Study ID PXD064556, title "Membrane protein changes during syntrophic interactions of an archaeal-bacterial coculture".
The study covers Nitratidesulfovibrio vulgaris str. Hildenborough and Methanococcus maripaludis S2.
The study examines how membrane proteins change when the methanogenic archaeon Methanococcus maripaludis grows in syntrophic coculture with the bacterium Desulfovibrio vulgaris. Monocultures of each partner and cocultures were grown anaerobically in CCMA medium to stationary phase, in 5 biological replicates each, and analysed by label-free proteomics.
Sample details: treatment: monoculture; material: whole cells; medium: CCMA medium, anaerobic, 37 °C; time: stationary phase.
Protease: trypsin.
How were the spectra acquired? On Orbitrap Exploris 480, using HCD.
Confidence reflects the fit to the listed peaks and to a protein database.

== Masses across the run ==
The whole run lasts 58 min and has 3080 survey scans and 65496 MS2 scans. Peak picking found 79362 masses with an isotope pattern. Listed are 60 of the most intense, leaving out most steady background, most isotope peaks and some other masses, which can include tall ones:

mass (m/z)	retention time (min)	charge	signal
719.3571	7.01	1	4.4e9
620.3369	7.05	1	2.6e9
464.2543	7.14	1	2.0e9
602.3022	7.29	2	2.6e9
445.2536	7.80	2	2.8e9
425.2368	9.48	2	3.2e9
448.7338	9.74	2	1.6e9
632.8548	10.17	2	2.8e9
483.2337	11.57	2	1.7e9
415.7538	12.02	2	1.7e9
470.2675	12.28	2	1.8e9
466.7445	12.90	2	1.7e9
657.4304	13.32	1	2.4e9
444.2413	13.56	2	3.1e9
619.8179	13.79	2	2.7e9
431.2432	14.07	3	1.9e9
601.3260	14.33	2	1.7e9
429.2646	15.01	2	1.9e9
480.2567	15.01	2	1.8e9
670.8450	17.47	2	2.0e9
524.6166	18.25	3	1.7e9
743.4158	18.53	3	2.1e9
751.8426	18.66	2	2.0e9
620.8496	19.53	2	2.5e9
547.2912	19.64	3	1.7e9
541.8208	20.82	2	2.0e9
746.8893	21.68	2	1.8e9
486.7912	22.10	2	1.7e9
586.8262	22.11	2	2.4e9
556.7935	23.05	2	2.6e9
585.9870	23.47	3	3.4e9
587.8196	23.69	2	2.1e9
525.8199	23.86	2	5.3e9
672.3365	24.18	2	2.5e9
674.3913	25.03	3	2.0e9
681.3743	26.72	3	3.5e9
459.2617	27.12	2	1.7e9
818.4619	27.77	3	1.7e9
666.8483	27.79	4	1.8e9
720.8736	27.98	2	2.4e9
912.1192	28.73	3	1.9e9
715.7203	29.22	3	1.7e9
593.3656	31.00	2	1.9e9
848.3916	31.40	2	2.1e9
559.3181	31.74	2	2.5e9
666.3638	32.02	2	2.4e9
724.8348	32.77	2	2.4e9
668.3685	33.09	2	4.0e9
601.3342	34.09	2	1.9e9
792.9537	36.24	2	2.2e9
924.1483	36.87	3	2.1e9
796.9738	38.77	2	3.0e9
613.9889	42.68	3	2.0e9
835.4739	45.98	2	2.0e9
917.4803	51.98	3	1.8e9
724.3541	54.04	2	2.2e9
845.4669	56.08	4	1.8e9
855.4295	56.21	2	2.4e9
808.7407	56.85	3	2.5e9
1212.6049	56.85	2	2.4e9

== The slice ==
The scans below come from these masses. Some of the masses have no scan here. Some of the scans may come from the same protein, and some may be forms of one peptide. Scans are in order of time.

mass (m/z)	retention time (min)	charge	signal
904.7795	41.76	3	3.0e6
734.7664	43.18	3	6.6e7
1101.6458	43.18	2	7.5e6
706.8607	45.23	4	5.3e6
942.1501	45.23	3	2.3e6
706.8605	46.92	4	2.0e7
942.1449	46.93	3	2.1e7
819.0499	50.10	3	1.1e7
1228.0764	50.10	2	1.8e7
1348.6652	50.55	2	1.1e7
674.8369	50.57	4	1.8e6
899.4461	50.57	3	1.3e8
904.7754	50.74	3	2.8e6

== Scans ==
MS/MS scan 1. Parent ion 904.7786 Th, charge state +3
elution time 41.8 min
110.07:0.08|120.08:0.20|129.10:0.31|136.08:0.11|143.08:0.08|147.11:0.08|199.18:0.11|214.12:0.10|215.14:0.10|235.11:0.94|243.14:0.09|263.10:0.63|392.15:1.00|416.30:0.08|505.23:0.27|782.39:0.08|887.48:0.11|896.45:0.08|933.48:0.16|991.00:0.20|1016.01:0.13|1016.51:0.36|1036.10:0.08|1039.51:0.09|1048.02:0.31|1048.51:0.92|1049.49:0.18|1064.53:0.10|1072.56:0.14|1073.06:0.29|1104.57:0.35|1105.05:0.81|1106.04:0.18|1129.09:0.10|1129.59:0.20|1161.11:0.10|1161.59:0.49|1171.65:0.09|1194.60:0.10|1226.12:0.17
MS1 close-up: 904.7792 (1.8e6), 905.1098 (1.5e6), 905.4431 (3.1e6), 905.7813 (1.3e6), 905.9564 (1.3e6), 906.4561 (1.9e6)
Top hit: DFELIDDSTLWALEKEM[+15.9949]EDRLK - very likely
From: A-type ATP synthase subunit E (atpE, Q6LYF0)
Fragment assignments: 147.11 (y1), 416.30 (y3), 1064.53 (y8), 782.39 (y12^2+), 1048.02 (y17^2+), 1104.57 (y18^2+), 1161.11 (y19^2+), 263.10 (b2), 392.15 (b3), 505.23 (b4), 129.10 (y1-H2O), 1129.59 (y9-CH4SO), 1016.01 (y17-CH4SO^2+), 1039.51 (y17-NH3^2+), 1129.09 (y19-CH4SO^2+), 235.11 (a2), 215.14 (int. TL), 243.14 (int. EL), 120.08 (imm(F))

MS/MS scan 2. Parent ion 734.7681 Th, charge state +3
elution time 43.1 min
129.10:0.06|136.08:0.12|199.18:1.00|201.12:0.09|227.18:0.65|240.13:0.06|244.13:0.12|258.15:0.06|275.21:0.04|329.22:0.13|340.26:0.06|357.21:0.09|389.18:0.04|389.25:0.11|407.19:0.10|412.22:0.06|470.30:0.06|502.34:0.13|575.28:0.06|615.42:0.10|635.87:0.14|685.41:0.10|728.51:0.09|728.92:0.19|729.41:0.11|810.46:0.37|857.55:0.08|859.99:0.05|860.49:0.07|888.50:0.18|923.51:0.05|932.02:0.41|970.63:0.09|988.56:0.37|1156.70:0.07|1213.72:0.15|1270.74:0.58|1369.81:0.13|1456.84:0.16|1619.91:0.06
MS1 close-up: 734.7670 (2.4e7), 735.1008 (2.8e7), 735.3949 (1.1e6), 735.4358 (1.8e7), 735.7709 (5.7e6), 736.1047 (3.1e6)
Top hit: LIISGVYSVGGGELELLLNKK - near certain
From: A-type ATP synthase subunit E (atpE, Q6LYF0)
Fragment assignments: 275.21 (y2), 389.25 (y3), 502.34 (y4), 615.42 (y5), 728.51 (y6), 857.55 (y7), 970.63 (y8), 1156.70 (y10), 1213.72 (y11), 1270.74 (y12), 635.87 (y12^2+), 1369.81 (y13), 685.41 (y13^2+), 1456.84 (y14), 728.92 (y14^2+), 1619.91 (y15), 810.46 (y15^2+), 859.99 (y16^2+), 888.50 (y17^2+), 932.02 (y18^2+), 988.56 (y19^2+), 227.18 (b2), 340.26 (b3), 129.10 (y1-H2O), 923.51 (y18-NH3^2+), 199.18 (a2), 201.12 (int. IS), 240.13 (int. ISG-H2O), 244.13 (int. SGV), 258.15 (int. ISG), 357.21 (int. ISGV), 407.19 (int. SGVY), 136.08 (imm(Y))

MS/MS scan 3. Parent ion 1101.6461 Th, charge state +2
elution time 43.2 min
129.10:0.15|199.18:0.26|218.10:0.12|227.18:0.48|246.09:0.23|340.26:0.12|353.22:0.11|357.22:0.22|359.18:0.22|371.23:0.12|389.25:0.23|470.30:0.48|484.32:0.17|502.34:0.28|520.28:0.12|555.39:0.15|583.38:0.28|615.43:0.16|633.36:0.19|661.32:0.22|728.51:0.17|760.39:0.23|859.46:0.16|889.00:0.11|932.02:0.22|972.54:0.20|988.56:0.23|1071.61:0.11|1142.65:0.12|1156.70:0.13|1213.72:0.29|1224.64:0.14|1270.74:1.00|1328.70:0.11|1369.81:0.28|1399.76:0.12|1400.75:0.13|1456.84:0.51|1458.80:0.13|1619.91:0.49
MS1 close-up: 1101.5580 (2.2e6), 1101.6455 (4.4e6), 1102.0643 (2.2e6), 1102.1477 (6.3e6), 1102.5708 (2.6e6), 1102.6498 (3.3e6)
The same neutral mass as scan 2, in a different charge state and at about the same time. Shared peaks include that scan's y10, y11, y12, y13, y14, y15, y18^2+ and y19^2+.
Top hit: LIISGVYSVGGGELELLLNKK - near certain
From: A-type ATP synthase subunit E (atpE, Q6LYF0)
Fragment assignments: 389.25 (y3), 502.34 (y4), 615.43 (y5), 728.51 (y6), 1156.70 (y10), 1213.72 (y11), 1270.74 (y12), 1369.81 (y13), 1456.84 (y14), 1619.91 (y15), 932.02 (y18^2+), 988.56 (y19^2+), 227.18 (b2), 340.26 (b3), 484.32 (b5), 583.38 (b6), 129.10 (y1-H2O), 199.18 (a2), 555.39 (a6), 357.22 (int. ISGV), 371.23 (int. IISG)
Probable co-eluting peptide: NMITGASQADAAVLVVNVDDAK/2 at m/z 1101.56, with 246.09 (b2), 359.18 (b3), 661.32 (y6), 760.39 (y7), 859.46 (y8), 972.54 (y9), 1071.61 (y10), 1142.65 (y11), 1399.76 (y14)

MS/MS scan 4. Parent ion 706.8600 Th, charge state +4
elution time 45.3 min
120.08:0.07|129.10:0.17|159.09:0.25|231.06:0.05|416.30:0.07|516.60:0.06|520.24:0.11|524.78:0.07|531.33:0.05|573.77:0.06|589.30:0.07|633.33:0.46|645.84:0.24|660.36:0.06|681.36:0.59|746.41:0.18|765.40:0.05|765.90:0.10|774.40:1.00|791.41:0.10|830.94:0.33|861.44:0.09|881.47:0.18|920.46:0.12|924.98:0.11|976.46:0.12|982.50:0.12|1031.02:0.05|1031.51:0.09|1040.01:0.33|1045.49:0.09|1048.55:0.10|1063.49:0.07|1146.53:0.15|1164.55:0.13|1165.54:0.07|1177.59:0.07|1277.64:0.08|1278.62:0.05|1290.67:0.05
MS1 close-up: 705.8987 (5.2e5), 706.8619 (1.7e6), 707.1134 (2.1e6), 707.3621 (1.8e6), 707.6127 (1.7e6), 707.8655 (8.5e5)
Top hit: KDFELIDDSTLWALEKEMEDRLK - near certain
From: A-type ATP synthase subunit E (atpE, Q6LYF0)
Fragment assignments: 416.30 (y3), 531.33 (y4), 660.36 (y5), 791.41 (y6), 920.46 (y7), 1048.55 (y8), 524.78 (y8^2+), 1177.59 (y9), 589.30 (y9^2+), 1290.67 (y10), 645.84 (y10^2+), 681.36 (y11^2+), 774.40 (y12^2+), 516.60 (y12^3+), 830.94 (y13^2+), 881.47 (y14^2+), 924.98 (y15^2+), 982.50 (y16^2+), 1040.01 (y17^2+), 520.24 (b4), 633.33 (b5), 746.41 (b6), 861.44 (b7), 976.46 (b8), 1063.49 (b9), 1164.55 (b10), 1277.64 (b11), 129.10 (y1-H2O), 1031.51 (y8-NH3), 765.40 (y12-H2O^2+), 765.90 (y12-NH3^2+), 1045.49 (b9-H2O), 1146.53 (b10-H2O), 573.77 (b10-H2O^2+), 231.06 (int. DD), 120.08 (imm(F)), 159.09 (imm(W))

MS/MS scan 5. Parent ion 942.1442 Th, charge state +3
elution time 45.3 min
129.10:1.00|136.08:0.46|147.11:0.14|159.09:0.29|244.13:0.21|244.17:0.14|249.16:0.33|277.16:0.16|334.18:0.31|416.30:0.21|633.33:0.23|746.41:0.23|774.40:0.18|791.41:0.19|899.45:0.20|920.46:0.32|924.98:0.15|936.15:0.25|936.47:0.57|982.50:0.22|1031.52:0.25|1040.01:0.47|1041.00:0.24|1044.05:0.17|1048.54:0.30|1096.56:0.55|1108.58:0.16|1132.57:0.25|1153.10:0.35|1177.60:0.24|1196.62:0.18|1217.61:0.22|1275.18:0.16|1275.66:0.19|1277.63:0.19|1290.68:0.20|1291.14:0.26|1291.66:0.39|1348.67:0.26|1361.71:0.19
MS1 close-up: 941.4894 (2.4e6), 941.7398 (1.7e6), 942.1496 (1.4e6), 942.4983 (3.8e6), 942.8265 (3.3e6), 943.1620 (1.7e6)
The same neutral mass as scan 4, in a different charge state and at about the same time. Shared peaks include that scan's y7, y8, y9, y10, y12^2+, y15^2+, y16^2+ and y17^2+.
Top hit: KDFELIDDSTLWALEKEMEDRLK - near certain
From: A-type ATP synthase subunit E (atpE, Q6LYF0)
Fragment assignments: 147.11 (y1), 416.30 (y3), 791.41 (y6), 920.46 (y7), 1048.54 (y8), 1177.60 (y9), 1290.68 (y10), 1361.71 (y11), 774.40 (y12^2+), 924.98 (y15^2+), 982.50 (y16^2+), 1040.01 (y17^2+), 1096.56 (y18^2+), 1153.10 (y19^2+), 1217.61 (y20^2+), 1291.14 (y21^2+), 1348.67 (y22^2+), 899.45 (y22^3+), 244.13 (b2), 633.33 (b5), 746.41 (b6), 1277.63 (b11), 129.10 (y1-H2O), 1031.52 (y8-NH3), 936.15 (parent-H2O^3+), 936.47 (parent-NH3^3+), 159.09 (imm(W))

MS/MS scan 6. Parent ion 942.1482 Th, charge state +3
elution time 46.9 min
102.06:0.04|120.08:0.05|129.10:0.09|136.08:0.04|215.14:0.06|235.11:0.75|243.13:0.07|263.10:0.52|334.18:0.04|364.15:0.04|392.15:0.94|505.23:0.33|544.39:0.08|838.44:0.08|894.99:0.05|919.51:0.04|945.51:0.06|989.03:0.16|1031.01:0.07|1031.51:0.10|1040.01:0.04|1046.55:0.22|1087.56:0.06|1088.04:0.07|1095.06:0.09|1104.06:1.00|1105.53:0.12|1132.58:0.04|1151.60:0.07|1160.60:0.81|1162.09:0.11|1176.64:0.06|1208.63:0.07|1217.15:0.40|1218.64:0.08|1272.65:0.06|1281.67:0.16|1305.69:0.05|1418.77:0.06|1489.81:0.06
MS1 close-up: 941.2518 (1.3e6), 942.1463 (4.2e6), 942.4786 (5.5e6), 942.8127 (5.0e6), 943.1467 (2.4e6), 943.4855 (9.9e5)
Compared with scan 1, the neutral mass is about 112.11 Da heavier. The peaks in common include scan 1's b2, b3 and b4. Moved by the same mass, divided by the ion's charge: that scan's y8 to 1176.64 (y9 here), y12^2+ to 838.44 (y13^2+ here), y17^2+ to 1104.06 (y18^2+ here), y18^2+ to 1160.60 (y19^2+ here), y19^2+ to 1217.15 (y20^2+ here).
Top hit: DFELIDDSTLWALEKEMEDRLKK - near certain
From: A-type ATP synthase subunit E (atpE, Q6LYF0)
Fragment assignments: 544.39 (y4), 919.51 (y7), 1176.64 (y9), 1305.69 (y10), 1418.77 (y11), 1489.81 (y12), 838.44 (y13^2+), 894.99 (y14^2+), 945.51 (y15^2+), 989.03 (y16^2+), 1046.55 (y17^2+), 1104.06 (y18^2+), 1160.60 (y19^2+), 1217.15 (y20^2+), 1281.67 (y21^2+), 263.10 (b2), 392.15 (b3), 505.23 (b4), 129.10 (y1-H2O), 1031.51 (y8-NH3), 1095.06 (y18-H2O^2+), 1151.60 (y19-H2O^2+), 1208.63 (y20-NH3^2+), 1272.65 (y21-H2O^2+), 235.11 (a2), 364.15 (a3), 215.14 (int. TL), 243.13 (int. EL), 102.06 (imm(E)), 120.08 (imm(F))

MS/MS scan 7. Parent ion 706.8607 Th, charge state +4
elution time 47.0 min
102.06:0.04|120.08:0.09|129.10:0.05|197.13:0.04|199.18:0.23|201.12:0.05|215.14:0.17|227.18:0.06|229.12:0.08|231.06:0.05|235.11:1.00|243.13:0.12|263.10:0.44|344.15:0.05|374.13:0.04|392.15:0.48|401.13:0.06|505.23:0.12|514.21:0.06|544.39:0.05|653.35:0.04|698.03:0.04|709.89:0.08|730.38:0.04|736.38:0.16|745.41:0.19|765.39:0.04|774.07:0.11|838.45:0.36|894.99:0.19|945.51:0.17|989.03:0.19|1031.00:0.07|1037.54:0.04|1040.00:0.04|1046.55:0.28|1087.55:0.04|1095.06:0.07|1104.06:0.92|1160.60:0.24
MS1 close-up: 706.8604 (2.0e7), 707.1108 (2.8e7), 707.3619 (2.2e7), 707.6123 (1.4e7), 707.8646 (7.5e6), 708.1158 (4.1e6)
Same neutral mass as scan 6, at another charge and at about the same time. The peaks in common include scan 6's y4, y13^2+, y14^2+, y15^2+, y16^2+, y17^2+, y18^2+ and y19^2+.
Top hit: DFELIDDSTLWALEKEMEDRLKK - near certain
From: A-type ATP synthase subunit E (atpE, Q6LYF0)
Fragment assignments: 544.39 (y4), 653.35 (y10^2+), 709.89 (y11^2+), 745.41 (y12^2+), 838.45 (y13^2+), 894.99 (y14^2+), 945.51 (y15^2+), 989.03 (y16^2+), 1046.55 (y17^2+), 698.03 (y17^3+), 1104.06 (y18^2+), 736.38 (y18^3+), 1160.60 (y19^2+), 774.07 (y19^3+), 263.10 (b2), 392.15 (b3), 505.23 (b4), 129.10 (y1-H2O), 1037.54 (y17-H2O^2+), 1095.06 (y18-H2O^2+), 374.13 (b3-H2O), 235.11 (a2), 197.13 (int. TL-H2O), 199.18 (int. LI-CO), 201.12 (int. ID-CO), 215.14 (int. TL), 227.18 (int. LI), 229.12 (int. ID), 231.06 (int. DD), 243.13 (int. EL), 344.15 (int. IDD), 102.06 (imm(E)), 120.08 (imm(F))

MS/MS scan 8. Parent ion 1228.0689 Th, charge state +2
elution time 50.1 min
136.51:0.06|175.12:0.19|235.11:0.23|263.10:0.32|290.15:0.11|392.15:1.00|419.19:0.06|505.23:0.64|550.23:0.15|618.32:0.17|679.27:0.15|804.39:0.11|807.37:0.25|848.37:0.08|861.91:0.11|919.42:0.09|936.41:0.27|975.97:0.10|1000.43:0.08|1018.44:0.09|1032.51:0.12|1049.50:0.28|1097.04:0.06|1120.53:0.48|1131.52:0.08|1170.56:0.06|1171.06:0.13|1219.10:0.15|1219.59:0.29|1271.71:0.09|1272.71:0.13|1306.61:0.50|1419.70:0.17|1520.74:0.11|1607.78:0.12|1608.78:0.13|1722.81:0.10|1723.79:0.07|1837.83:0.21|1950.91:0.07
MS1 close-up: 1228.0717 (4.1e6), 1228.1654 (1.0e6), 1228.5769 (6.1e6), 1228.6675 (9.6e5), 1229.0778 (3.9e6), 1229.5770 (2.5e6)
Relative to scan 7, the neutral mass is about 369.29 Da lighter. Shared peaks include scan 7's b2, b3 and b4. Shifted by that mass, divided by the ion's charge: scan 7's y16^2+ to 804.39 (y13^2+ here), y17^2+ to 861.91 (y14^2+ here), y18^2+ to 919.42 (y15^2+ here), y19^2+ to 975.97 (y16^2+ here).
Top hit: DFELIDDSTLWALEKEMEDR - near certain
From: A-type ATP synthase subunit E (atpE, Q6LYF0)
Fragment assignments: 175.12 (y1), 290.15 (y2), 419.19 (y3), 550.23 (y4), 679.27 (y5), 807.37 (y6), 936.41 (y7), 1049.50 (y8), 1120.53 (y9), 1306.61 (y10), 1419.70 (y11), 1520.74 (y12), 1607.78 (y13), 804.39 (y13^2+), 1722.81 (y14), 861.91 (y14^2+), 1837.83 (y15), 919.42 (y15^2+), 1950.91 (y16), 975.97 (y16^2+), 1032.51 (y17^2+), 1170.56 (y19^2+), 263.10 (b2), 392.15 (b3), 505.23 (b4), 618.32 (b5), 848.37 (b7), 1018.44 (b9-H2O), 1131.52 (b10-H2O), 235.11 (a2), 1171.06 (y19^2+ iso1), 1608.78 (y13 iso1)

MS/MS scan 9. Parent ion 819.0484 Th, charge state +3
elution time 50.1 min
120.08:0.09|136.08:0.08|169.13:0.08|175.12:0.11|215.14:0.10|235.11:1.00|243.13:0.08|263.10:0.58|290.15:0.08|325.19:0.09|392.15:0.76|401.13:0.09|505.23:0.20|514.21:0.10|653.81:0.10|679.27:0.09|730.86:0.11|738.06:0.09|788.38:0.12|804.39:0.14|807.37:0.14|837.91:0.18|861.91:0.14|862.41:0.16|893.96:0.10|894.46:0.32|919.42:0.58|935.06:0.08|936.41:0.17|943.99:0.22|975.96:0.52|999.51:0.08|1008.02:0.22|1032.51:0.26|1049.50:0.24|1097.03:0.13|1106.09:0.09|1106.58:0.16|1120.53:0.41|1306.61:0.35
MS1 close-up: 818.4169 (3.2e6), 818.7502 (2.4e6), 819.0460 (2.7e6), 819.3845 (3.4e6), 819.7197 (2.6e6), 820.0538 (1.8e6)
Same neutral mass as scan 8, at another charge and at about the same time. Shared peaks include that scan's y8, y9, y10, y13^2+, y14^2+, y15^2+, y16^2+ and y17^2+.
Top hit: DFELIDDSTLWALEKEMEDR - near certain
From: A-type ATP synthase subunit E (atpE, Q6LYF0)
Fragment assignments: 175.12 (y1), 290.15 (y2), 679.27 (y5), 807.37 (y6), 936.41 (y7), 1049.50 (y8), 1120.53 (y9), 1306.61 (y10), 653.81 (y10^2+), 804.39 (y13^2+), 861.91 (y14^2+), 919.42 (y15^2+), 975.96 (y16^2+), 1032.51 (y17^2+), 1097.03 (y18^2+), 263.10 (b2), 392.15 (b3), 505.23 (b4), 235.11 (a2), 215.14 (int. TL), 243.13 (int. EL), 120.08 (imm(F)), 862.41 (y14^2+ iso1)

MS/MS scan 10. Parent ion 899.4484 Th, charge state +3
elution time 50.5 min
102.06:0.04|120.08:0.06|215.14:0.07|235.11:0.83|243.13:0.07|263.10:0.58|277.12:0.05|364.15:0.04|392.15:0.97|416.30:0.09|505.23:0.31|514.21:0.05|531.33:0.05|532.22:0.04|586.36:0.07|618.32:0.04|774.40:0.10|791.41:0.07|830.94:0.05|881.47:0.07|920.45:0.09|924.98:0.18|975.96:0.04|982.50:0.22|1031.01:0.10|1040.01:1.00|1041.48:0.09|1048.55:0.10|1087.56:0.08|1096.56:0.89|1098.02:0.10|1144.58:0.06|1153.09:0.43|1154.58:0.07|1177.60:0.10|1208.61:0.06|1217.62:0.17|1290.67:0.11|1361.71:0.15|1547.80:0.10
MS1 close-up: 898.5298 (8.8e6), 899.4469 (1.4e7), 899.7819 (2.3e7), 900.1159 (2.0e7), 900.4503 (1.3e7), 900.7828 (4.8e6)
Relative to scan 1, this peptide measures about 15.99 Da lighter. The peaks in common include scan 1's b2, b3, b4 and y3. Shifted by that mass, divided by the ion's charge: that scan's y8 to 1048.55, y12^2+ to 774.40, y17^2+ to 1040.01, y18^2+ to 1096.56, y19^2+ to 1153.09.
Top hit: DFELIDDSTLWALEKEMEDRLK - near certain
From: A-type ATP synthase subunit E (atpE, Q6LYF0)
Fragment assignments: 416.30 (y3), 531.33 (y4), 791.41 (y6), 920.45 (y7), 1048.55 (y8), 1177.60 (y9), 1290.67 (y10), 1361.71 (y11), 1547.80 (y12), 774.40 (y12^2+), 830.94 (y13^2+), 881.47 (y14^2+), 924.98 (y15^2+), 982.50 (y16^2+), 1040.01 (y17^2+), 1096.56 (y18^2+), 1153.09 (y19^2+), 1217.62 (y20^2+), 263.10 (b2), 392.15 (b3), 505.23 (b4), 618.32 (b5), 1031.01 (y17-H2O^2+), 1087.56 (y18-H2O^2+), 1144.58 (y19-NH3^2+), 1208.61 (y20-H2O^2+), 235.11 (a2), 364.15 (a3), 215.14 (int. TL), 243.13 (int. EL), 277.12 (int. FE), 532.22 (int. MEDR), 102.06 (imm(E)), 120.08 (imm(F))

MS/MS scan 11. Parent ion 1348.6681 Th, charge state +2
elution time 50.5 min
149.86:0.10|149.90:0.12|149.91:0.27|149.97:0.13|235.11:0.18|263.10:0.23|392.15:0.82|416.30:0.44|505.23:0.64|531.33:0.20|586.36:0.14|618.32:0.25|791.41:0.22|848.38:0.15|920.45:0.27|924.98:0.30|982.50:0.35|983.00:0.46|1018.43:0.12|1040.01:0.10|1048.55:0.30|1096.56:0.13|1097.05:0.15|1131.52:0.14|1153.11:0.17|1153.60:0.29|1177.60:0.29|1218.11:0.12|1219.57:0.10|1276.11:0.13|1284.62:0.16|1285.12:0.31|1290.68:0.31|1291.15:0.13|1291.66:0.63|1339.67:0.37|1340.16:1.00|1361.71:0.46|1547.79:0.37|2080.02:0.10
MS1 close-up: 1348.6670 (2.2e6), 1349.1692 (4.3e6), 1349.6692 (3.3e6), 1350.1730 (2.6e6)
The same neutral mass as scan 10, in a different charge state and at about the same time. Shared peaks include that scan's y10, y11, y12, y15^2+, y16^2+, y17^2+, y18^2+ and y19^2+.
Top hit: DFELIDDSTLWALEKEMEDRLK - near certain
From: A-type ATP synthase subunit E (atpE, Q6LYF0)
Fragment assignments: 416.30 (y3), 531.33 (y4), 791.41 (y6), 920.45 (y7), 1048.55 (y8), 1177.60 (y9), 1290.68 (y10), 1361.71 (y11), 1547.79 (y12), 924.98 (y15^2+), 982.50 (y16^2+), 1040.01 (y17^2+), 1096.56 (y18^2+), 1153.11 (y19^2+), 1291.15 (y21^2+), 263.10 (b2), 392.15 (b3), 505.23 (b4), 618.32 (b5), 848.38 (b7), 1018.43 (b9-H2O), 1131.52 (b10-H2O), 235.11 (a2), 1339.67 (parent-H2O^2+), 1340.16 (parent-NH3^2+), 983.00 (y16^2+ iso1), 1153.60 (y19^2+ iso1)

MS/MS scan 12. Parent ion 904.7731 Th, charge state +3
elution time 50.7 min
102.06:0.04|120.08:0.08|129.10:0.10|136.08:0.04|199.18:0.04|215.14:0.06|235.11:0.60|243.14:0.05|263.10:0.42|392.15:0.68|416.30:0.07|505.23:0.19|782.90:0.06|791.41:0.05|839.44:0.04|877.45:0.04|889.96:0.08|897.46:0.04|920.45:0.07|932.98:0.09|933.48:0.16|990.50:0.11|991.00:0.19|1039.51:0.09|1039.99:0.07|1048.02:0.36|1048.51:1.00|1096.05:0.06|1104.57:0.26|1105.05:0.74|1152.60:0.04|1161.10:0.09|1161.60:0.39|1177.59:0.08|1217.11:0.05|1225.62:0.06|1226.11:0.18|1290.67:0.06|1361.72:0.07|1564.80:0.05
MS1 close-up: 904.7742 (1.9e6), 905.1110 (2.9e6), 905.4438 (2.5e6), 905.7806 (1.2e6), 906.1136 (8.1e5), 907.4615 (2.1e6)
The same precursor as scan 1, but 9 min later. A modification may sit on another residue here, which would move the fragments between the two sites. Shared peaks include scan 1's b2, b3, b4, y3, y17^2+, y18^2+ and y19^2+.
Top hit: DFELIDDSTLW[+15.9949]ALEKEMEDRLK - very likely
From: A-type ATP synthase subunit E (atpE, Q6LYF0)
Fragment assignments: 416.30 (y3), 791.41 (y6), 920.45 (y7), 1177.59 (y9), 1290.67 (y10), 1361.72 (y11), 932.98 (y15^2+), 990.50 (y16^2+), 1048.02 (y17^2+), 1104.57 (y18^2+), 1161.10 (y19^2+), 1225.62 (y20^2+), 263.10 (b2), 392.15 (b3), 505.23 (b4), 129.10 (y1-H2O), 1096.05 (y18-NH3^2+), 1217.11 (y20-NH3^2+), 235.11 (a2), 215.14 (int. TL), 243.14 (int. EL), 102.06 (imm(E)), 120.08 (imm(F)), 933.48 (y15^2+ iso1), 991.00 (y16^2+ iso1)

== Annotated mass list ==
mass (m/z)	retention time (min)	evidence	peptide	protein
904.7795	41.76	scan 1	DFELIDDSTLWALEKEM[+15.9949]EDRLK	atpE
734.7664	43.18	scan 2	LIISGVYSVGGGELELLLNKK	atpE
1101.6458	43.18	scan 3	LIISGVYSVGGGELELLLNKK	atpE
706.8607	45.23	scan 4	KDFELIDDSTLWALEKEMEDRLK	atpE
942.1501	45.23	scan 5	KDFELIDDSTLWALEKEMEDRLK	atpE
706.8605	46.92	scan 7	DFELIDDSTLWALEKEMEDRLKK	atpE
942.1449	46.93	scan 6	DFELIDDSTLWALEKEMEDRLKK	atpE
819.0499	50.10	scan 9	DFELIDDSTLWALEKEMEDR	atpE
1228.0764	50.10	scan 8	DFELIDDSTLWALEKEMEDR	atpE
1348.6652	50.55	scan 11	DFELIDDSTLWALEKEMEDRLK	atpE
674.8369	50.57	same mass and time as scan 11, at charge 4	DFELIDDSTLWALEKEMEDRLK	atpE
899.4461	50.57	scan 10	DFELIDDSTLWALEKEMEDRLK	atpE
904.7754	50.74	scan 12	DFELIDDSTLW[+15.9949]ALEKEMEDRLK	atpE

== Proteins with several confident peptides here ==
- Scans 1, 2, 3, 4, 5, 6, 7, 8, 9, 10, 11 and 12: 5 peptides of A-type ATP synthase subunit E (atpE, Q6LYF0). These scans cover residues 109-152 of its 203 residues.